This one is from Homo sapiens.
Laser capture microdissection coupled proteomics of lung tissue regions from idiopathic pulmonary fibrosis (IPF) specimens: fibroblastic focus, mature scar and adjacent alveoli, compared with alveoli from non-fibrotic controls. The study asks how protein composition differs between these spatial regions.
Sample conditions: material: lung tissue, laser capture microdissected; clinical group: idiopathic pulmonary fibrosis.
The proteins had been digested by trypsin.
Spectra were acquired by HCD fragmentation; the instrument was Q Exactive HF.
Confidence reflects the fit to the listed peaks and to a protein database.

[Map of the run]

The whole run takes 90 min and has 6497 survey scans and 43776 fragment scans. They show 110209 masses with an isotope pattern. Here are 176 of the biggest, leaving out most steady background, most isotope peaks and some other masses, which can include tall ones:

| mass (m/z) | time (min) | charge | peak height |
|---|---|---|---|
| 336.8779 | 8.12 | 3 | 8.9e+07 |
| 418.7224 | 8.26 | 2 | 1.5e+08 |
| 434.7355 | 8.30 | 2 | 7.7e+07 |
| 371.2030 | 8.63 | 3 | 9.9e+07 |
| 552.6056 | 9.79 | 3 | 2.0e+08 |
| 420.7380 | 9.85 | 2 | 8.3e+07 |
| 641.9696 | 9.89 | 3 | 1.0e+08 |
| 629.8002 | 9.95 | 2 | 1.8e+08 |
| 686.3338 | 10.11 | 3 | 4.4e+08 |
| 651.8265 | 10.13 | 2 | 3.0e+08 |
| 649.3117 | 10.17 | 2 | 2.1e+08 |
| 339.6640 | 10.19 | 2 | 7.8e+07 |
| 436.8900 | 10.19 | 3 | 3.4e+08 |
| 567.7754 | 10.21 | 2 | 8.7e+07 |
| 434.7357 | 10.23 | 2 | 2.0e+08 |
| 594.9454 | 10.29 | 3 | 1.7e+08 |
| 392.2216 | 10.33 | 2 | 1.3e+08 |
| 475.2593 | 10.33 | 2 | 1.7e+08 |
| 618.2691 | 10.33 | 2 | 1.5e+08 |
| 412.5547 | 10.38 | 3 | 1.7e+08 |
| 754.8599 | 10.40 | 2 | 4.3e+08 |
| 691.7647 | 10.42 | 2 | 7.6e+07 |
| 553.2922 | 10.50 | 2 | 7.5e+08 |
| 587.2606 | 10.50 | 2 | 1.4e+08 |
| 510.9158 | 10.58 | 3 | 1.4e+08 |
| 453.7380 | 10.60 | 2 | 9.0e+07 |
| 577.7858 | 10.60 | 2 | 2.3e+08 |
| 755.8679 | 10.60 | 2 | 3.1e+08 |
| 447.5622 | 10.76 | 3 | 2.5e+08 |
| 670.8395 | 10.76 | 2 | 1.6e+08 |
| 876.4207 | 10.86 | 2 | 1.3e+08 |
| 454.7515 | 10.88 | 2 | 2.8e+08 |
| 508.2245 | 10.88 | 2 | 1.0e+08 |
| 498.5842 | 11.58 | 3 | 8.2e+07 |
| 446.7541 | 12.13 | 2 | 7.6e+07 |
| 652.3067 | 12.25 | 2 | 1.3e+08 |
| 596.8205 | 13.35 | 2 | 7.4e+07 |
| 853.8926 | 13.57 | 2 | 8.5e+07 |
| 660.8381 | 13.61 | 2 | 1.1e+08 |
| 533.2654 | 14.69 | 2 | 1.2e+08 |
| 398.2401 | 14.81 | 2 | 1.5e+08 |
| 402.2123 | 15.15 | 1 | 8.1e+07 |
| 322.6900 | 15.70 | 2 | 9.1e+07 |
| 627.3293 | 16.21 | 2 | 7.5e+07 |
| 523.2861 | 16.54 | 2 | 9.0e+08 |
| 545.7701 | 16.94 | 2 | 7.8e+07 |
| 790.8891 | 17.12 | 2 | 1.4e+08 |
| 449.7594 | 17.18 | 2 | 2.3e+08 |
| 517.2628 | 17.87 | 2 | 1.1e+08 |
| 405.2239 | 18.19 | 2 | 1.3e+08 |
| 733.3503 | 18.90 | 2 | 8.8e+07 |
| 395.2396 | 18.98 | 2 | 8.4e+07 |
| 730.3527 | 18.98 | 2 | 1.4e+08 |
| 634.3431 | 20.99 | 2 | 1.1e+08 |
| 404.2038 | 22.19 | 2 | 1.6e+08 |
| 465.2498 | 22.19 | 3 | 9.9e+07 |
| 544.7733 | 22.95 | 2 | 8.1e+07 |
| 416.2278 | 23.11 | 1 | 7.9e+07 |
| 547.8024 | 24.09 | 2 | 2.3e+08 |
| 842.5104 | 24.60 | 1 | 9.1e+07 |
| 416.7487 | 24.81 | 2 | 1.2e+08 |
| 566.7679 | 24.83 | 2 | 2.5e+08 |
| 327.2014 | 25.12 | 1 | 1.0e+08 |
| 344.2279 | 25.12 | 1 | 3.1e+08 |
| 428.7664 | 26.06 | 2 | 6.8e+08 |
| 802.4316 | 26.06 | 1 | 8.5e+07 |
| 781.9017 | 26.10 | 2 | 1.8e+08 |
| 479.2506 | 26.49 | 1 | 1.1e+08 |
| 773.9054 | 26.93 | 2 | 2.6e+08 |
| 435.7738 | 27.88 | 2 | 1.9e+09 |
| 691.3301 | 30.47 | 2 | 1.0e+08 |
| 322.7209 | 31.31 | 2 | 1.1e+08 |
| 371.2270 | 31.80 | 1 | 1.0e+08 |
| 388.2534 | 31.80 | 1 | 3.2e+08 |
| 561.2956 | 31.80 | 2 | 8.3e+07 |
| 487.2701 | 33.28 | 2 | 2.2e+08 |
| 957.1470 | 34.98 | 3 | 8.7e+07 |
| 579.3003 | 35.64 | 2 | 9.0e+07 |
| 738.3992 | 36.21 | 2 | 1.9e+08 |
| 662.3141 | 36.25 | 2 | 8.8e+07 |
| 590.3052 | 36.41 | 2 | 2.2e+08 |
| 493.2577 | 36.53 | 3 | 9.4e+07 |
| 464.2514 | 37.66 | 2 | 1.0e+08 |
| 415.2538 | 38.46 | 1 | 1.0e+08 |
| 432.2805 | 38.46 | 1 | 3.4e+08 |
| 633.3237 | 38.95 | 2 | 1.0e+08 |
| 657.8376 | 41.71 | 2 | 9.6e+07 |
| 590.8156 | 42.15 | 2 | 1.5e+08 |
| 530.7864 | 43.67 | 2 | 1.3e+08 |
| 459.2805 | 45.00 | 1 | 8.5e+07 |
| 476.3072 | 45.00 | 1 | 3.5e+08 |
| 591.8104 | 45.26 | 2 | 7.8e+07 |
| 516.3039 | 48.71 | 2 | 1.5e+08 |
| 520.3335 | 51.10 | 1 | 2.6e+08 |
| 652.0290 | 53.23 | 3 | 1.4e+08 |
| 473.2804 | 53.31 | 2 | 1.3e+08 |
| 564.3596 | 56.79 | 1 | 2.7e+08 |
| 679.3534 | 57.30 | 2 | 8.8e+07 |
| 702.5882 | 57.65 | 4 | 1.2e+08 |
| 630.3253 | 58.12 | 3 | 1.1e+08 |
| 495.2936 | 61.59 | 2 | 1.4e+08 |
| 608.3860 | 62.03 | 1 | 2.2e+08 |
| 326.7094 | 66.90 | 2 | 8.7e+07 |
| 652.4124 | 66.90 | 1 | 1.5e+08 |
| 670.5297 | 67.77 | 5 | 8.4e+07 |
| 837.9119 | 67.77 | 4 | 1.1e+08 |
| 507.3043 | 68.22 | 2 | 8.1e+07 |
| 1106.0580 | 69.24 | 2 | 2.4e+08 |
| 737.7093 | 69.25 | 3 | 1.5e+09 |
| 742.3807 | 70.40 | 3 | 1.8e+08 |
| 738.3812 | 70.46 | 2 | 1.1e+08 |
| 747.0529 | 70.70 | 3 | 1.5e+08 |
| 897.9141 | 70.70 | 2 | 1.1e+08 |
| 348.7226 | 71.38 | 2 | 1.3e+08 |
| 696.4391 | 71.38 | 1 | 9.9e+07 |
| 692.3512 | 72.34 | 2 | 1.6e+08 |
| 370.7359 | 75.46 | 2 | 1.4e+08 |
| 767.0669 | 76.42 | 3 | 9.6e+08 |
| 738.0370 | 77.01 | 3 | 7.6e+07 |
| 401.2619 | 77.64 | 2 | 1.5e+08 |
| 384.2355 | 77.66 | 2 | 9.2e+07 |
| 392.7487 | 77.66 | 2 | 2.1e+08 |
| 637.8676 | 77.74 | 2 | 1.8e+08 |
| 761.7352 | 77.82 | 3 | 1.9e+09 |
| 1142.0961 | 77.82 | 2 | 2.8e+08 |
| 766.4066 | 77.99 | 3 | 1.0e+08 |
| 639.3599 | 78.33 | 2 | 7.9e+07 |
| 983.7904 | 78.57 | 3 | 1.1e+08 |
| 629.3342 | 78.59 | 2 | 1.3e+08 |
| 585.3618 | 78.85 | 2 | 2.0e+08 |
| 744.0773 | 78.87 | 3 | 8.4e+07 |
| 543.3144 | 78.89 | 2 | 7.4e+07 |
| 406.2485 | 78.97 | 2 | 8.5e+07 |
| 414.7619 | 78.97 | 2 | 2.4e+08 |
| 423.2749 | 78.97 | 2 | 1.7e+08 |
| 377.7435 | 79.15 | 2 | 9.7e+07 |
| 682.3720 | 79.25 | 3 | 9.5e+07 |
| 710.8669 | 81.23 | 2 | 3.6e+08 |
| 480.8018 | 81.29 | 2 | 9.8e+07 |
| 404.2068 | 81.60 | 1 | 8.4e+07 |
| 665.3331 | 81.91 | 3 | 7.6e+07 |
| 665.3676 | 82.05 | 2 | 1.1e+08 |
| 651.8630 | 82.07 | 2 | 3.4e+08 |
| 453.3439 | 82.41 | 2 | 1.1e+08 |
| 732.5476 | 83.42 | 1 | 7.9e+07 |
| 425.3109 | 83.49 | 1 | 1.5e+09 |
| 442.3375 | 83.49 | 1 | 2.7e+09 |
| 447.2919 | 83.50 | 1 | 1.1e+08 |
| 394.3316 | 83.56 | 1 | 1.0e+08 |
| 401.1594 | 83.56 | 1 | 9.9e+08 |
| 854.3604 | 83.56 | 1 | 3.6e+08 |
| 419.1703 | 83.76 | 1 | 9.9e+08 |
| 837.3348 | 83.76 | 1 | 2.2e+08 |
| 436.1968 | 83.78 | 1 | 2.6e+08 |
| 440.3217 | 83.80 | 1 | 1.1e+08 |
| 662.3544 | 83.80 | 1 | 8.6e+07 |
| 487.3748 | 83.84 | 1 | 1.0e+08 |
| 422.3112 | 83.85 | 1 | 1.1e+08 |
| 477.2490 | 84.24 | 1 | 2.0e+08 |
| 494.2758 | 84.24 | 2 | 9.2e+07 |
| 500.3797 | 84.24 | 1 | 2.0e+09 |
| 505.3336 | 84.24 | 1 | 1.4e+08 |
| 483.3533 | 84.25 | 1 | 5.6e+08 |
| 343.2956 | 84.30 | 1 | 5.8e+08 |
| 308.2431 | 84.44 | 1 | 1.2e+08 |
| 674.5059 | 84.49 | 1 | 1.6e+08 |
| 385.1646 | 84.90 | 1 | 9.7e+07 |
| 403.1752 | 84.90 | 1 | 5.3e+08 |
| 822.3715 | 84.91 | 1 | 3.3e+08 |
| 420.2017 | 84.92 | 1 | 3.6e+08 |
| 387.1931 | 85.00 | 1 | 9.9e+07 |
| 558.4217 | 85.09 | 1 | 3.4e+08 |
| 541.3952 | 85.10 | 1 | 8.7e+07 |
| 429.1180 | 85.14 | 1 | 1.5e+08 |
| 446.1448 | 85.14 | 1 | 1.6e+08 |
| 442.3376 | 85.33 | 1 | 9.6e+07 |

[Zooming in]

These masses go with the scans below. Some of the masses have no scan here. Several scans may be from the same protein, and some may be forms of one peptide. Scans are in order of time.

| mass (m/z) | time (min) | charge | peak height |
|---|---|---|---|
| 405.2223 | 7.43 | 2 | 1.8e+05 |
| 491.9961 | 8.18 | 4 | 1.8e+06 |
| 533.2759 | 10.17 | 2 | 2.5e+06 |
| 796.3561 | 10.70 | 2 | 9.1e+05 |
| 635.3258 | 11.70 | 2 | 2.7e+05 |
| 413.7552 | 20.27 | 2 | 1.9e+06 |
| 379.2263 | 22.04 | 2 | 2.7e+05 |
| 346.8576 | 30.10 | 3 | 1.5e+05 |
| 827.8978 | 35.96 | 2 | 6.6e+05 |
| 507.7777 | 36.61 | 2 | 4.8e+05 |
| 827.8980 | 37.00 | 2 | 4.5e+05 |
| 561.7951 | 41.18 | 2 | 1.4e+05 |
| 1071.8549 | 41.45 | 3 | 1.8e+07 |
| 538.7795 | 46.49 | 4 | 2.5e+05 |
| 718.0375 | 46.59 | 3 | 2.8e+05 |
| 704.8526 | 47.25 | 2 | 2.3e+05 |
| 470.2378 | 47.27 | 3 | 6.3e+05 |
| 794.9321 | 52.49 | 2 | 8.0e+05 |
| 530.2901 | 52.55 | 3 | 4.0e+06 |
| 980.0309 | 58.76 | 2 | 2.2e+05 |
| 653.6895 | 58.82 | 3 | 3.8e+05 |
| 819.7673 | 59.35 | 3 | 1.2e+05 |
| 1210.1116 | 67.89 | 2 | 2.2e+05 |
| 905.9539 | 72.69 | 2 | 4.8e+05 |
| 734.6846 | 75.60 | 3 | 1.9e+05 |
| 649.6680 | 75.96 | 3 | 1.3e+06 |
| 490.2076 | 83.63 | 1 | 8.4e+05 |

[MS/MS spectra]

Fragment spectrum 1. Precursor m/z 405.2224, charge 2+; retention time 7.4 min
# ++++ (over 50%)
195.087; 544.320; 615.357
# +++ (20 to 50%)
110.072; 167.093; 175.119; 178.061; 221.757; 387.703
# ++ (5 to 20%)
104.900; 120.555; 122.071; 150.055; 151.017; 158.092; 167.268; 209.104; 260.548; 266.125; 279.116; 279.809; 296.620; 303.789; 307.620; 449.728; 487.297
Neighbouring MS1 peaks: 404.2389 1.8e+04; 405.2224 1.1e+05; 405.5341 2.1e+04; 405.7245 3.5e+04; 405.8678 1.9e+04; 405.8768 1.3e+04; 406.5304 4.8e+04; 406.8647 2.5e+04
Peak identities: y1 (175.119); y5 (487.297); y6 (544.320); y7 (615.357); b2 (195.087); b3 (266.125); y1-NH3 (158.092); a2 (167.093); int HA (209.104); imm H (110.072)
Proposed peptides: {"GHAGLAGAR": 0.98}

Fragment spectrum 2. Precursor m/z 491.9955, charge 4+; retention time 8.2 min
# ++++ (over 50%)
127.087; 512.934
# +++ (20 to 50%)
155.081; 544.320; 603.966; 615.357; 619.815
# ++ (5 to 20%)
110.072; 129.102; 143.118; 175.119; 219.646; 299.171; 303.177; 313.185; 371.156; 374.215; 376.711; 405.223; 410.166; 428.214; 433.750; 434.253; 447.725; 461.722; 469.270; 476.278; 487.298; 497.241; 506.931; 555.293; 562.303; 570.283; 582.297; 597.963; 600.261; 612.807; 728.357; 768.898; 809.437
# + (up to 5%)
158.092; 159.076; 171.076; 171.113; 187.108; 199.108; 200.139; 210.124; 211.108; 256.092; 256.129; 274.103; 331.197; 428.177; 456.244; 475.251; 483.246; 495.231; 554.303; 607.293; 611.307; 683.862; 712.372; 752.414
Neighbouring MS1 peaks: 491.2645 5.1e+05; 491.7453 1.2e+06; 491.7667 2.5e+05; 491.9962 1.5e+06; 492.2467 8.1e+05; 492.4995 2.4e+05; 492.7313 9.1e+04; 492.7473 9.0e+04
Peak identities: no ion series assigned
Proposed peptides: unidentified

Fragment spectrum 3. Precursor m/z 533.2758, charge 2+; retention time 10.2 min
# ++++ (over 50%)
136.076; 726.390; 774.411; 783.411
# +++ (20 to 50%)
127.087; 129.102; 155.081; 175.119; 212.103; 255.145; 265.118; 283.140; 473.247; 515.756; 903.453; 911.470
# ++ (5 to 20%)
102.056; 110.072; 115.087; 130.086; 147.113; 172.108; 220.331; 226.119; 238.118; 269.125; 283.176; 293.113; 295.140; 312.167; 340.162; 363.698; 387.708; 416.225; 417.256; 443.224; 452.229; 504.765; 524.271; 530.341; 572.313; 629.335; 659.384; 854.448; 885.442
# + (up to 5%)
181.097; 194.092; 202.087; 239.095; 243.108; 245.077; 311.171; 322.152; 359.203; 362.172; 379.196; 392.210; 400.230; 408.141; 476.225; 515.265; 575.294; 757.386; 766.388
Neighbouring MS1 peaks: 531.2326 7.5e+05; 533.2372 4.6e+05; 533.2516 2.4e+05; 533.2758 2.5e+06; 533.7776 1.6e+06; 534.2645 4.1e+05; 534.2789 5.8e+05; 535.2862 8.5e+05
Peak identities: y1 (175.119); y3 (359.203); y4 (416.225); y5 (473.247); y6 (572.313); y7 (629.335); y8 (726.390); y8^2 (363.698); y9 (783.411); y9^2 (392.210); y10 (854.448); y11 (911.470); y12^2 (504.765); b2 (155.081); b3 (212.103); b4 (283.140); b5 (340.162); y9-NH3 (766.388); b3-H2O (194.092); b5-H2O (322.152); b7-H2O (476.225); b8-H2O (575.294); a2 (127.087); a4 (255.145); a5 (312.167); precursor-H2O^2 (524.271); int PGA (226.119); int GPGV (311.171)
Proposed peptides: {"GPGAGPGVGGPSR": 0.99}

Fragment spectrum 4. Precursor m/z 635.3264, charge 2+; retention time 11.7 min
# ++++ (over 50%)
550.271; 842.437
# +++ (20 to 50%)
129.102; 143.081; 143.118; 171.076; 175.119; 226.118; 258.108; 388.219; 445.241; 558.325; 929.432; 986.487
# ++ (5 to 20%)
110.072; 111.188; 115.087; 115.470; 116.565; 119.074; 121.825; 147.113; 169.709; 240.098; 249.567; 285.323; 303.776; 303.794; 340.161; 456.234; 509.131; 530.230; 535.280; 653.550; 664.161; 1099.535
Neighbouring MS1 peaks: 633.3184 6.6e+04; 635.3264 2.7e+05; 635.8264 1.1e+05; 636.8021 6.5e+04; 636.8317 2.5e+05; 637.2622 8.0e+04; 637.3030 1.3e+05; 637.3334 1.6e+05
Peak identities: y1 (147.113); y4 (388.219); y5 (445.241); y6 (558.325); y9 (842.437); y11 (986.487); y12 (1099.535); y12^2 (550.271); y1-H2O (129.102); y10-H2O^2 (456.234); a2 (143.118); int P[Oxidation]G-CO (143.081); int P[Oxidation]G (171.076); int P[Oxidation]GS-H2O (240.098); int P[Oxidation]GS (258.108)
Proposed peptides: {"GLP[Oxidation]GSP[Oxidation]GNIGP[Oxidation]AGK": 0.75}

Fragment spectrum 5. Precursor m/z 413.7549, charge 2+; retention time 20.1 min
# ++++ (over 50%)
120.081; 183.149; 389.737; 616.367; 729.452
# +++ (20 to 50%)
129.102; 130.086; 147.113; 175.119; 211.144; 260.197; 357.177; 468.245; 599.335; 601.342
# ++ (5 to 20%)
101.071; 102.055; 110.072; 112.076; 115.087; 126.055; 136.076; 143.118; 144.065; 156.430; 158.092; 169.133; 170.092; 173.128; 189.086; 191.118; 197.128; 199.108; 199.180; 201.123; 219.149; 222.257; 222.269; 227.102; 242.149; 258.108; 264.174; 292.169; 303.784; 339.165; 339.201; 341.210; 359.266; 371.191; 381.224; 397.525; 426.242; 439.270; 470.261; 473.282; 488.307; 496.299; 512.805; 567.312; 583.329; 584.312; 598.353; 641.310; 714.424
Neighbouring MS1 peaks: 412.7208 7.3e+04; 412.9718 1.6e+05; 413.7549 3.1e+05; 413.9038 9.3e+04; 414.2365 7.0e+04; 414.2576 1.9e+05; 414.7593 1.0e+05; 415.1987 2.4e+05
Peak identities: y1 (147.113); y2 (260.197); y3 (359.266); y4 (488.307); y5 (616.367); y6 (729.452); b2 (211.144); b3 (339.201); b4 (468.245); b5 (567.312); y1-H2O (129.102); y1-NH3 (130.086); y5-H2O (598.353); y5-NH3 (599.335); a2 (183.149); int IQ (242.149); int QE (258.108); int QEV-H2O (339.165); int QEV (357.177); int IQE (371.191); int IQEV (470.261); imm Q (101.071); imm E (102.055)
Proposed peptides: {"PIQEVLK": 0.90}

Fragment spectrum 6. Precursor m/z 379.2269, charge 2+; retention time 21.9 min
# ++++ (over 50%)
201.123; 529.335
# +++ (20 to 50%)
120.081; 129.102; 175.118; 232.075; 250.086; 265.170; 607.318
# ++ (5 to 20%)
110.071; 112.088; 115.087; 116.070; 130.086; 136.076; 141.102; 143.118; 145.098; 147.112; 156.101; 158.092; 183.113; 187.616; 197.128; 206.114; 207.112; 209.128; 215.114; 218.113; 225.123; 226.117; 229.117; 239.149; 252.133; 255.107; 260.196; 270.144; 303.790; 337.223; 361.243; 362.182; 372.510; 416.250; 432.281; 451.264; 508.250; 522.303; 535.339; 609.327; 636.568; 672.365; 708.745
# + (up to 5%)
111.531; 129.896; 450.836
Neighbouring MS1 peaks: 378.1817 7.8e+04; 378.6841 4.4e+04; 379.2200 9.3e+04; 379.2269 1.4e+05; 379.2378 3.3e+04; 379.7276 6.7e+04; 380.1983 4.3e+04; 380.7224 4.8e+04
Peak identities: y1 (147.112); y2 (260.196); y3 (361.243); y4 (432.281); y5 (529.335); y5^2 (265.170); b2 (229.117); y1-H2O (129.102); y1-NH3 (130.086); a2 (201.123); int PAT-H2O (252.133); int PAT (270.144)
Proposed peptides: {"DIPATLK": 0.98}

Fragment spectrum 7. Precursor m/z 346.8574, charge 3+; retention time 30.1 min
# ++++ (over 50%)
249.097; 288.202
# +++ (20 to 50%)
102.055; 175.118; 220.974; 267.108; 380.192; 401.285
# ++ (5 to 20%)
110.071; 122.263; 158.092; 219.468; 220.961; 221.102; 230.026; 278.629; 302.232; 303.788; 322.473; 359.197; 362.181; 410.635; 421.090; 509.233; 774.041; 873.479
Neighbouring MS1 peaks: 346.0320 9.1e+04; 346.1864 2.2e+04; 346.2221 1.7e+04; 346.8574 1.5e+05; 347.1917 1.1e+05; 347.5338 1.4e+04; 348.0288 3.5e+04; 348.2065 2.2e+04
Peak identities: y1 (175.118); y2 (288.202); y3 (401.285); b2 (267.108); b3 (380.192); b4 (509.233); y1-NH3 (158.092); b2-H2O (249.097); b3-H2O (362.181); a1 (102.055); imm H (110.071)
Proposed peptides: {"EHIEELLR": 0.99}

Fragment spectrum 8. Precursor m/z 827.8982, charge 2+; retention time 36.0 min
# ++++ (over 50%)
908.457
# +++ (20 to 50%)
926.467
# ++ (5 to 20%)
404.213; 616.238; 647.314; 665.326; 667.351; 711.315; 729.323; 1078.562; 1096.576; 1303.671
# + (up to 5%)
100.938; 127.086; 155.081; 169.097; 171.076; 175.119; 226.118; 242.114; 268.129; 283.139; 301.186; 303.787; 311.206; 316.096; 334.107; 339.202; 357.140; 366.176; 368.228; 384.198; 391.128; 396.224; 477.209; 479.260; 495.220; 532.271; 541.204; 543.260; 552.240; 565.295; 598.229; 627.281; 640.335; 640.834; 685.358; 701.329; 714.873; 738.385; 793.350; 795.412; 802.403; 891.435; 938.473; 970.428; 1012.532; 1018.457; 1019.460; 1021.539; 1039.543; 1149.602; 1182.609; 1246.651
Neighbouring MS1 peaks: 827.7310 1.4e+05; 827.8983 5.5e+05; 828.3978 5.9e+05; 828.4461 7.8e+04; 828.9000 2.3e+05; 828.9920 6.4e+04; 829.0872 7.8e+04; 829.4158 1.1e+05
Peak identities: y1 (175.119); y7 (926.467); y8 (1039.543); y9 (1096.576); b3 (391.128); b6 (616.238); b7 (729.323); y7-H2O (908.457); y8-H2O (1021.539); y9-H2O (1078.562); y10-H2O (1149.602); y11-H2O (1246.651); b5-CH4SO (495.220); b5-H2O (541.204); b6-CH4SO (552.240); b6-H2O (598.229); b7-CH4SO (665.326); b7-H2O (711.315); a7 (701.329); int PA (169.097); int QP (226.118); int PAGL (339.202)
Proposed peptides: {"M[Oxidation]DQPAGLQVDYVFR": 0.90}

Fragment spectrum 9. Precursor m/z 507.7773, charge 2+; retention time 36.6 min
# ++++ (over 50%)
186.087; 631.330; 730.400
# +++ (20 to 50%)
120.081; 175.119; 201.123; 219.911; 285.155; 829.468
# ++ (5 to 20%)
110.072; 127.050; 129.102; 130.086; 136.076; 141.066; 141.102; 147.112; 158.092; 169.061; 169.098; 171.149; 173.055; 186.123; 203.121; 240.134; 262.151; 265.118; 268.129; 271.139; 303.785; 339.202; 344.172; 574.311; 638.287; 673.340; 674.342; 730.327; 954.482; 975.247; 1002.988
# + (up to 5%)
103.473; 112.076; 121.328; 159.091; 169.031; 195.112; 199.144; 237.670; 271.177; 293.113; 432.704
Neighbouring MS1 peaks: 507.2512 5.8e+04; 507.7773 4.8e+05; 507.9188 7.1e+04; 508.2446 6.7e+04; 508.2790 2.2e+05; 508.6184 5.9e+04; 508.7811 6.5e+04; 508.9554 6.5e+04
Peak identities: y1 (175.119); y4 (574.311); y5 (631.330); y6 (730.400); y7 (829.468); b2 (186.087); b3 (285.155); y2-NH3 (344.172); b2-NH3 (169.061); b3-NH3 (268.129); a2 (158.092); int VV-CO (171.149); int VV (199.144); int VGN (271.139); imm W (159.091)
Proposed peptides: {"ANVVGNVWR": 0.99}

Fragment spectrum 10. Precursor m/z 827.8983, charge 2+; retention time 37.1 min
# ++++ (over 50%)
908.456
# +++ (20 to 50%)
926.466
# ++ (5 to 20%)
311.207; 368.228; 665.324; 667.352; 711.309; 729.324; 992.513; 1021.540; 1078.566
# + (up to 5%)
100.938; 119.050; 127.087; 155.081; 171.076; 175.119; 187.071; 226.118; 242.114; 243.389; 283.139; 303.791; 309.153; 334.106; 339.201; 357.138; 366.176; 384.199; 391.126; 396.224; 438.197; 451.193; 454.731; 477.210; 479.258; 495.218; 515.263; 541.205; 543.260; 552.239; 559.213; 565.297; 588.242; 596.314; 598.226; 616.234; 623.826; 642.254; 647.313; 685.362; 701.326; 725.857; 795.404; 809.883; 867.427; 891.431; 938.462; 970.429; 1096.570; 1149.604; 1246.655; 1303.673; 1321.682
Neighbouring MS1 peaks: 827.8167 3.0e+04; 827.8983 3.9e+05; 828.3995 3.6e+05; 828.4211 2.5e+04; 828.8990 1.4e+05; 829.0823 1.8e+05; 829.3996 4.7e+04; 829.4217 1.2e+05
The same precursor as scan 8. The peaks in common include that scan's b3, b6, b7, y1, y7 and y9.
Peak identities: y1 (175.119); y7 (926.466); y9 (1096.570); b3 (391.126); b5 (559.213); b6 (616.234); b7 (729.324); y7-H2O (908.456); y7-H2O^2 (454.731); y8-H2O (1021.540); y9-H2O (1078.566); y10-H2O (1149.604); y11-H2O (1246.655); y11-H2O^2 (623.826); b5-CH4SO (495.218); b5-H2O (541.205); b6-CH4SO (552.239); b6-H2O (598.226); b7-CH4SO (665.324); b7-H2O (711.309); a6 (588.242); a7 (701.326); int QP (226.118); int PAGL (339.201)
Proposed peptides: {"M[Oxidation]DQPAGLQVDYVFR": 0.90}

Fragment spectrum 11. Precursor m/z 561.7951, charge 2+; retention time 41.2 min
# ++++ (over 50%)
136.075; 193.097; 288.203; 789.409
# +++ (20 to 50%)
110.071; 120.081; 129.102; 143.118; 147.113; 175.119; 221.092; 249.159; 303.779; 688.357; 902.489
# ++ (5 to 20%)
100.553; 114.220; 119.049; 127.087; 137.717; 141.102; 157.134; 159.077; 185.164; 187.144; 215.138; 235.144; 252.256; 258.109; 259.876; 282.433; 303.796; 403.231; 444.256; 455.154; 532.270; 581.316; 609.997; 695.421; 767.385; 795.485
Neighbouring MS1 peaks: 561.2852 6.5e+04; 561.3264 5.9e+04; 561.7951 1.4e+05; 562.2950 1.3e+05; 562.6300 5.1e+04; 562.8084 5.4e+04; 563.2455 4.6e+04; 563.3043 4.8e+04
Peak identities: y1 (175.119); y2 (288.203); y3 (403.231); y4 (532.270); y5 (688.357); y6 (789.409); y7 (902.489); b2 (221.092); a2 (193.097); int LT-CO (187.144); int LT (215.138); imm Y (136.075)
Proposed peptides: {"GYLTK[Formyl]EDLR": 0.90}

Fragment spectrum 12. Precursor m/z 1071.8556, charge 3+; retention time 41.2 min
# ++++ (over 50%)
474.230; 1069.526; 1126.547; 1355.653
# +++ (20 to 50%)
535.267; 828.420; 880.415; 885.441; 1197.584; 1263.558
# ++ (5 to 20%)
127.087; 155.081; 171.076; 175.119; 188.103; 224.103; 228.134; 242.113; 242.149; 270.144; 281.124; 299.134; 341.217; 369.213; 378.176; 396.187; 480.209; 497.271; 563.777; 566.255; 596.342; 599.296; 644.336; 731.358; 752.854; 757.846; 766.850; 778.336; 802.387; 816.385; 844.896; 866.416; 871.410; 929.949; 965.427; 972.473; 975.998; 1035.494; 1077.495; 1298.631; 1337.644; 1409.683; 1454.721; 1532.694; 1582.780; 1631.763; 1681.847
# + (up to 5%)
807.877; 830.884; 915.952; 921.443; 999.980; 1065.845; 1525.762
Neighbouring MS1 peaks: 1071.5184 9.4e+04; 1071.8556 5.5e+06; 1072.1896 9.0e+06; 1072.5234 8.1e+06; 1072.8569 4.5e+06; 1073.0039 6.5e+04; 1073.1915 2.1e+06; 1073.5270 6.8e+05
Peak identities: y1 (175.119); y4 (474.230); y6 (644.336); y8 (828.420); y9 (885.441); y10 (972.473); y11 (1069.526); y11^2 (535.267); y12 (1126.547); y12^2 (563.777); y13 (1197.584); y13^2 (599.296); y14 (1298.631); y15 (1355.653); y16 (1454.721); y17 (1525.762); y18 (1582.780); y19 (1681.847); y22^2 (975.998); y31^2 (1409.683); b2 (155.081); b3 (242.113); b4 (299.134); b5 (396.187); b7 (566.255); b9 (778.336); b12 (1077.495); b14 (1263.558); b17 (1532.694); b17^2 (766.850); b18 (1631.763); b18^2 (816.385); b19^2 (844.896); b20^2 (880.415); b21^2 (929.949); y15-H2O (1337.644); b3-H2O (224.103); b4-H2O (281.124); b5-H2O (378.176); b17-H2O^2 (757.846); b18-NH3^2 (807.877); b20-H2O^2 (871.410); b21-NH3^2 (921.443); b23-H2O^2 (999.980); b24-H2O^2 (1035.494); a2 (127.087); precursor-H2O^3 (1065.845); int P[Oxidation]G (171.076); int VGA (228.134); int P[Oxidation]GV (270.144); int P[Oxidation]GVV (369.213); int PP[Oxidation]GPD (480.209); int P[Oxidation]GVVGA (497.271)
Proposed peptides: {"GPSGPP[Oxidation]GPDGNKGEP[Oxidation]GVVGAVGTAGPSGPSGLP[Oxidation]GER": 0.70}

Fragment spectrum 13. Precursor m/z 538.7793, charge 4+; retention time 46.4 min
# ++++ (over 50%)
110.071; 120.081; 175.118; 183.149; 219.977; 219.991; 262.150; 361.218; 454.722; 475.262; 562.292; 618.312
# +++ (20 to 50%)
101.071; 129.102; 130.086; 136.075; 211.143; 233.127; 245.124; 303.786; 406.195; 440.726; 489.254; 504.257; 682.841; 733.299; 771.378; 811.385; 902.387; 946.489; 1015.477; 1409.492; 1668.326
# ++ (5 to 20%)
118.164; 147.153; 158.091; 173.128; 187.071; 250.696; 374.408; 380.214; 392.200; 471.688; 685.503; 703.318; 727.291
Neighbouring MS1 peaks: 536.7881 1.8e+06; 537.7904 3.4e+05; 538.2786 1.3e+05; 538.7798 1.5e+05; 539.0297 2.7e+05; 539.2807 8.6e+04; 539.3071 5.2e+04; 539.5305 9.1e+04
Peak identities: y1 (175.118); y2 (262.150); y3 (361.218); y4 (475.262); y5 (562.292); b2 (211.143); b6 (771.378); y1-NH3 (158.091); y2-NH3 (245.124); y8-NH3 (902.387); y9-NH3 (1015.477); y12-NH3^2 (682.841); a2 (183.149); int PYHYIH (811.385); imm Q (101.071); imm H (110.071); imm Y (136.075)
Proposed peptides: {"IPPYHYIHVLDQNSNVSR": 0.90}

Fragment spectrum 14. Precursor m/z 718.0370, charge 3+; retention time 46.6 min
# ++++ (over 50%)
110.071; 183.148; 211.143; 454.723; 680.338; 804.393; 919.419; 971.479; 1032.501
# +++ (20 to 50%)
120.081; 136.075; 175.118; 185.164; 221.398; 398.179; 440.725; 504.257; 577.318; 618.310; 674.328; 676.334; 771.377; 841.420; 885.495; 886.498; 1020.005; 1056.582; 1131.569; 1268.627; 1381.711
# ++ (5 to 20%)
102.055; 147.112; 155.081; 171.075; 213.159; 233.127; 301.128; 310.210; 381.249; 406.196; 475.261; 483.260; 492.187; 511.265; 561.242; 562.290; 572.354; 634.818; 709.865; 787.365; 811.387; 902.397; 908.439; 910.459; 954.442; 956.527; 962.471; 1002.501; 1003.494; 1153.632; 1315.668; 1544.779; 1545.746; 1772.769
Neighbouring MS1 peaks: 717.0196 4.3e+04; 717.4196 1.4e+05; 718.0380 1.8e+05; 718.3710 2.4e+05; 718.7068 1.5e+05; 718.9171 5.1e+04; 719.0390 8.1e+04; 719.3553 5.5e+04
The same neutral mass as scan 13, at another charge and at about the same time. Recurring here: scan 13's b2, b6, y1, y4 and y5.
Peak identities: y1 (175.118); y4 (475.261); y5 (562.290); y6 (676.334); y7 (804.393); y8 (919.419); y9 (1032.501); y10 (1131.569); y11 (1268.627); y11^2 (634.818); y12 (1381.711); y13 (1544.779); y14^2 (841.420); y16^2 (971.479); y17^2 (1020.005); y17^3 (680.338); b2 (211.143); b6 (771.377); b8^2 (511.265); y7-NH3 (787.365); y8-NH3 (902.397); y16-H2O^2 (962.471); a2 (183.148); int VL-CO (185.164); int VL (213.159); int YH (301.128); int PYH (398.179); int PYHY (561.242); int PYHYI (674.328); int PYHYIH (811.387); imm H (110.071); imm Y (136.075)
Proposed peptides: {"IPPYHYIHVLDQNSNVSR": 0.99}

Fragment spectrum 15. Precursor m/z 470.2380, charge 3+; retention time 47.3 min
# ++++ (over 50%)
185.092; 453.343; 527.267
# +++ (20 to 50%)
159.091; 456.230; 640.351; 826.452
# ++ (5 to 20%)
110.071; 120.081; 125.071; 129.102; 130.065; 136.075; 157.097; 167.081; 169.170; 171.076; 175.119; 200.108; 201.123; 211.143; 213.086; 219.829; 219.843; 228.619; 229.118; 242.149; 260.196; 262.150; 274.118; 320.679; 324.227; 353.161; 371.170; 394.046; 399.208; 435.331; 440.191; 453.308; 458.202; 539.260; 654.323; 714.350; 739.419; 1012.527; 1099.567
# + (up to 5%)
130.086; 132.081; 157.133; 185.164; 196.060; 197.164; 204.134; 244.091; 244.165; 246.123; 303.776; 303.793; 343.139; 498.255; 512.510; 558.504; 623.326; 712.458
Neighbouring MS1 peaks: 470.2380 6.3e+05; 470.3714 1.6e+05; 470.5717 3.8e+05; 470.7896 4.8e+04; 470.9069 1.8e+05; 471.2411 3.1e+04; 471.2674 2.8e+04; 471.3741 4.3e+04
Peak identities: y1 (175.119); y2 (262.150); y3 (399.208); y3^2 (200.108); y4 (456.230); y4^2 (228.619); y5 (527.267); y6 (640.351); y6^2 (320.679); y7 (739.419); y8 (826.452); y9 (1012.527); y10 (1099.567); b2 (213.086); y6-NH3 (623.326); y9-NH3^2 (498.255); a2 (185.092); int LAG (242.149); int SW-CO (246.123); int SW (274.118); int PSW-H2O (353.161); int PSW (371.170); int PSWS (458.202); int PPSWSV (654.323); imm H (110.071); imm W (159.091)
Proposed peptides: {"DPPSWSVLAGHSR": 0.99}

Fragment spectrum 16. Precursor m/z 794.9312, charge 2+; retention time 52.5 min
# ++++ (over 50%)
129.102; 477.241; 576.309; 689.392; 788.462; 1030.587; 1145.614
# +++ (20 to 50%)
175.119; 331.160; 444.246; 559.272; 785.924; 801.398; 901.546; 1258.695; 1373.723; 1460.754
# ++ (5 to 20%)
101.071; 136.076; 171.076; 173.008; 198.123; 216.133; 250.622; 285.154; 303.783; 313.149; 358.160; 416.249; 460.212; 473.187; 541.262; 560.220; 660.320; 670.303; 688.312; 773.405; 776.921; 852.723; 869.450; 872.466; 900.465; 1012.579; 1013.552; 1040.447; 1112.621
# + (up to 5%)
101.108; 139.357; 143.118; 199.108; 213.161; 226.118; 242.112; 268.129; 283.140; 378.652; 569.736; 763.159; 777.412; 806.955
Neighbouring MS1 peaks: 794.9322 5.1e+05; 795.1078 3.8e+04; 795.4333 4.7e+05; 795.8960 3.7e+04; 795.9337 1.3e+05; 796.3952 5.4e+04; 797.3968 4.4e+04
Peak identities: y1 (175.119); y5 (477.241); y6 (576.309); y7 (689.392); y8 (788.462); y9 (901.546); y10 (1030.587); y11 (1145.614); y12 (1258.695); y13 (1373.723); y14 (1460.754); b2 (216.133); b3 (331.160); b4 (444.246); b5 (559.272); b6 (688.312); b7 (801.398); b8 (900.465); b9 (1013.552); b10 (1112.621); y5-NH3 (460.212); y10-H2O (1012.579); b2-H2O (198.123); b2-NH3 (199.108); b3-H2O (313.149); b5-H2O (541.262); b6-H2O (670.303); a1 (101.108); a4 (416.249); a6 (660.320); a7 (773.405); a8 (872.466); precursor-H2O^2 (785.924); int IV (213.161); int IDE (358.160); int DIDE (473.187)
Proposed peptides: {"KSDIDEIVLVGGSTR": 0.99}

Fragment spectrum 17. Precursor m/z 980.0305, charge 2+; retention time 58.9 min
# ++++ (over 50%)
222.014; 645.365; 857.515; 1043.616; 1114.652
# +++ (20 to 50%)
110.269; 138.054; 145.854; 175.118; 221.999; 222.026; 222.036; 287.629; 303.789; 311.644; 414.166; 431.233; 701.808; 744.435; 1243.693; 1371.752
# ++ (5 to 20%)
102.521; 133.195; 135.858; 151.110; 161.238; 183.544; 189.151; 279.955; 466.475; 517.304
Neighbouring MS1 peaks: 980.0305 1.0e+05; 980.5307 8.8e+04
Peak identities: y1 (175.118); y3 (431.233); y5 (645.365); y6 (744.435); y7 (857.515); y9 (1043.616); y10 (1114.652); y11 (1243.693); y12 (1371.752)
Proposed peptides: {"VVGSSGTQEASVLVTIQQR": 0.99}

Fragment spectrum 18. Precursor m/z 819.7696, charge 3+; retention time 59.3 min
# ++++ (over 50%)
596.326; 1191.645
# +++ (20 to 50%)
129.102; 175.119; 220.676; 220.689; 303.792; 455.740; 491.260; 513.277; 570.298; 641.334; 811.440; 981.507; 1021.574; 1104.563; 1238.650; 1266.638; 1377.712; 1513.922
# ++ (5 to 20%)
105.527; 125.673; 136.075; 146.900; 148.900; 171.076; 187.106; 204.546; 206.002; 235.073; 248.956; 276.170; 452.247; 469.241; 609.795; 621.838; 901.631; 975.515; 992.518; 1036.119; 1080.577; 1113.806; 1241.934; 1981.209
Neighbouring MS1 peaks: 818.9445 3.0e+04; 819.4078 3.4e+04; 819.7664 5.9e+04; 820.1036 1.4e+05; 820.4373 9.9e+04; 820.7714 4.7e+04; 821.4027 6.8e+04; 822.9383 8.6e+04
Peak identities: y1 (175.119); y6 (570.298); y7 (641.334); y9 (811.440); y11 (1021.574); y13 (1191.645); y13^2 (596.326); y15 (1377.712); b5 (513.277); b10^2 (455.740); b11 (981.507); b11^2 (491.260); b12 (1080.577); b14 (1266.638); a14 (1238.650); int P[Oxidation]G (171.076); int P[Oxidation]GVAGA (469.241)
Proposed peptides: {"GERGLP[Oxidation]GVAGAVGEP[Oxidation]GPLGIAGPP[Oxidation]GAR": 0.35}

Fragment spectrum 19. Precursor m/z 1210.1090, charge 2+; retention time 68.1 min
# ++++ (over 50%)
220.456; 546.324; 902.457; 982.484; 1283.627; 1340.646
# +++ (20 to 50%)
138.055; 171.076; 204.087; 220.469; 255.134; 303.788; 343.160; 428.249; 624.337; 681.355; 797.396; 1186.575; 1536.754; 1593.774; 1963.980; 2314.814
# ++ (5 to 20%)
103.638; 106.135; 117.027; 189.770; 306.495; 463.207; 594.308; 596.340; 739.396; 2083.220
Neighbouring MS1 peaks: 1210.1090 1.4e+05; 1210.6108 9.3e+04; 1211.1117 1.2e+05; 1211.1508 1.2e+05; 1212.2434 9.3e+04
Peak identities: no ion series assigned
Proposed peptides: unknown

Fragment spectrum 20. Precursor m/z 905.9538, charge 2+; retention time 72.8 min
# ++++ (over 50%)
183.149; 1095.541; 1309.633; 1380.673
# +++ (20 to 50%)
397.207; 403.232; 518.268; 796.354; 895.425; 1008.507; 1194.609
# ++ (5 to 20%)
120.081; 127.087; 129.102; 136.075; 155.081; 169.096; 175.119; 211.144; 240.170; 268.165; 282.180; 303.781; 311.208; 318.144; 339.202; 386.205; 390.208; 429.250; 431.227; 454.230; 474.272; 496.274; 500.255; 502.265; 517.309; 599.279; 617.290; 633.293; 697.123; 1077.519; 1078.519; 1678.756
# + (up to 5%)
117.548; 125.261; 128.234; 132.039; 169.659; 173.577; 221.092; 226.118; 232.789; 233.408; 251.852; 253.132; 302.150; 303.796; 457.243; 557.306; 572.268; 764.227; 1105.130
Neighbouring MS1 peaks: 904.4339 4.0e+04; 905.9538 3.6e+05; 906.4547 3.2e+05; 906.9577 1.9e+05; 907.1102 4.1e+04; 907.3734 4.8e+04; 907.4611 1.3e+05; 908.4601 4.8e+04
Peak identities: y1 (175.119); y3 (390.208); y4 (518.268); y5 (633.293); y6 (796.354); y7 (895.425); y8 (1008.507); y9 (1095.541); y10 (1194.609); y11 (1309.633); y12 (1380.673); b2 (221.092); b3 (318.144); b4 (431.227); b5 (502.265); b6 (617.290); y4-H2O (500.255); y9-NH3 (1078.519); b6-H2O (599.279); a4 (403.232); a5 (474.272); int GP-CO (127.087); int GP (155.081); int PI-CO (183.149); int PI (211.144); int GPI (268.165); int PIA (282.180); int GPIA (339.202); int PIAD (397.207); int PIADV (496.274); imm Y (136.075)
Proposed peptides: {"YGPIADVSIVYDQQSR": 0.99}

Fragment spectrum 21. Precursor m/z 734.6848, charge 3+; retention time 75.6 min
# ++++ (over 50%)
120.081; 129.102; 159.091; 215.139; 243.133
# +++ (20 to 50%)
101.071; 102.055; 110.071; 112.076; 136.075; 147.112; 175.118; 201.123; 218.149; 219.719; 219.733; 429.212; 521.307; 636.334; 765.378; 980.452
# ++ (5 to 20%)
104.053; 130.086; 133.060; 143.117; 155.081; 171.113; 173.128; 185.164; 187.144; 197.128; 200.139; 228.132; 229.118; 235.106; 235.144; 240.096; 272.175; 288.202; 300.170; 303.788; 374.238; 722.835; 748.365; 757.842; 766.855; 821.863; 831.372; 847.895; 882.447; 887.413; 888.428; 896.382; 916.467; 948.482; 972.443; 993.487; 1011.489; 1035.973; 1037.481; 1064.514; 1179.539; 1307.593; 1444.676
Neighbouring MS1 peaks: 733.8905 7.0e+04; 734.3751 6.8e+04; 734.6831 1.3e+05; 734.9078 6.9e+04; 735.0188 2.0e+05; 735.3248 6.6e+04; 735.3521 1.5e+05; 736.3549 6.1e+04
Peak identities: y1 (147.112); y2 (218.149); y3 (374.238); y4 (521.307); y5 (636.334); y6 (765.378); y8 (993.487); y9 (1064.514); y10 (1179.539); y11 (1307.593); y12 (1444.676); y12^2 (722.835); y15^2 (887.413); y16^2 (980.452); b2 (243.133); b3 (429.212); y1-H2O (129.102); y1-NH3 (130.086); y2-H2O (200.139); y2-NH3 (201.123); y13-NH3^2 (757.842); y14-H2O^2 (821.863); y17-H2O^2 (1035.973); a2 (215.139); int K[Formyl]A (228.132); int DI (229.118); int WL-CO (272.175); int WL (300.170); imm Q (101.071); imm E (102.055); imm H (110.071); imm F (120.081); imm W (159.091)
Proposed peptides: {"IEWLESHQDADIEDFK[Formyl]AK": 0.90}

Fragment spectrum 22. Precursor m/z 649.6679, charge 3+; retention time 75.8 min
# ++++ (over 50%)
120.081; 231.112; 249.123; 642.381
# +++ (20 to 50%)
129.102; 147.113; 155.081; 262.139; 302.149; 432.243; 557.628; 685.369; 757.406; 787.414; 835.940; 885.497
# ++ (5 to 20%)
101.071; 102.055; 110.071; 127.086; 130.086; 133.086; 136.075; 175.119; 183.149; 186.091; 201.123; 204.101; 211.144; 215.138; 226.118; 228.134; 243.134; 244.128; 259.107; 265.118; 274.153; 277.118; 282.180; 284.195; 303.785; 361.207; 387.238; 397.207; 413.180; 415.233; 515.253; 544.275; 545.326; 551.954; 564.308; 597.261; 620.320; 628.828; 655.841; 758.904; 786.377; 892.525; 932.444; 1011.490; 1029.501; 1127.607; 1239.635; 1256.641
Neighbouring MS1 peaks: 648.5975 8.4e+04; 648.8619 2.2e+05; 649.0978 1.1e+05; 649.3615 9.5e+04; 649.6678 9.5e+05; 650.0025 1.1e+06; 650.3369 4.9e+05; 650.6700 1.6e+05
Peak identities: y1 (147.113); y2 (262.139); y3 (361.207); y4 (432.243); y5 (545.326); y6 (642.381); y7 (757.406); y8 (885.497); y10 (1127.607); y10^2 (564.308); y11 (1256.641); y11^2 (628.828); y12^2 (685.369); y13^2 (758.904); y14^2 (787.414); y15^2 (835.940); y15^3 (557.628); b2 (277.118); y1-H2O (129.102); y1-NH3 (130.086); y2-H2O (244.128); y11-NH3 (1239.635); y11-NH3^2 (620.320); b2-H2O (259.107); b4-H2O (413.180); a1 (102.055); a2 (249.123); int PG-CO (127.086); int PG (155.081); int PL-CO (183.149); int PL (211.144); int LE-CO (215.138); int LE (243.134); int PLA (282.180); int LAV (284.195); int FPG (302.149); int DPLA (397.207); int PGFL (415.233); int PGFLE (544.275); imm Q (101.071); imm F (120.081)
Proposed peptides: {"EFPGFLENQKDPLAVDK": 0.99}

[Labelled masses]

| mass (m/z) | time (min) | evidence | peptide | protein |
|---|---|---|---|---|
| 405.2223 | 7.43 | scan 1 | GHAGLAGAR | COL1A2 |
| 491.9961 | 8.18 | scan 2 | unlabelled | - |
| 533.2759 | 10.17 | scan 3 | GPGAGPGVGGPSR | EMILIN1 |
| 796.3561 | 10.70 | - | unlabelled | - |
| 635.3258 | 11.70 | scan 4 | GLP[Oxidation]GSP[Oxidation]GNIGP[Oxidation]AGK (uncertain) | COL1A2, if the peptide is right |
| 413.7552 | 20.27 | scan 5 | PIQEVLK | - |
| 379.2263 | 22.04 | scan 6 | DIPATLK | HNMT |
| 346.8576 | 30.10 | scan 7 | EHIEELLR | COPS2 |
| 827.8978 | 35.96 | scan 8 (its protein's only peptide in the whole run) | M[Oxidation]DQPAGLQVDYVFR | CCDC61 (rests on one peptide) |
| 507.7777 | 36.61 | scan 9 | ANVVGNVWR | MOGS |
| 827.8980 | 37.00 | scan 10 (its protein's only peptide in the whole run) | M[Oxidation]DQPAGLQVDYVFR | CCDC61 (rests on one peptide) |
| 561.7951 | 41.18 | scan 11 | GYLTK[Formyl]EDLR | S100A10 |
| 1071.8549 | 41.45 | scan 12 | GPSGPP[Oxidation]GPDGNKGEP[Oxidation]GVVGAVGTAGPSGPSGLP[Oxidation]GER (uncertain) | COL1A2, if the peptide is right |
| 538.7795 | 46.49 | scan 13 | IPPYHYIHVLDQNSNVSR | MVP |
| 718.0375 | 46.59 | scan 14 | IPPYHYIHVLDQNSNVSR | MVP |
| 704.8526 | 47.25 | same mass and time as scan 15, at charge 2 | DPPSWSVLAGHSR | TLN1 |
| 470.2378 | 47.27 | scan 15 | DPPSWSVLAGHSR | TLN1 |
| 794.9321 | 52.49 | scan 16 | KSDIDEIVLVGGSTR | HSPA5 |
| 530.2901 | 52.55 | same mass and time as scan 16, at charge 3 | KSDIDEIVLVGGSTR | HSPA5 |
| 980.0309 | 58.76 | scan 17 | VVGSSGTQEASVLVTIQQR | HSPG2 |
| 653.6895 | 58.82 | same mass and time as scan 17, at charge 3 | VVGSSGTQEASVLVTIQQR | HSPG2 |
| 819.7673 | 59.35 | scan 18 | GERGLP[Oxidation]GVAGAVGEP[Oxidation]GPLGIAGPP[Oxidation]GAR (only a guess) | COL1A2, if the peptide is right |
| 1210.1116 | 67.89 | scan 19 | unlabelled | - |
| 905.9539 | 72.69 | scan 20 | YGPIADVSIVYDQQSR | TRA2B |
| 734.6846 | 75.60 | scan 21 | IEWLESHQDADIEDFK[Formyl]AK | HSPA5 |
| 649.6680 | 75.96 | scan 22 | EFPGFLENQKDPLAVDK | S100A10 |
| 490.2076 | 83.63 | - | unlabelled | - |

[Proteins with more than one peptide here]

- Scans 11 and 22: 2 peptides of Protein S100-A10 (S100A10, P60903). These scans cover residues 24-32 and 38-54 of its 97 residues.
- Scans 16 and 21: 2 peptides of Endoplasmic reticulum chaperone BiP (HSPA5, P11021). These scans cover residues 353-367 and 602-619 of its 654 residues.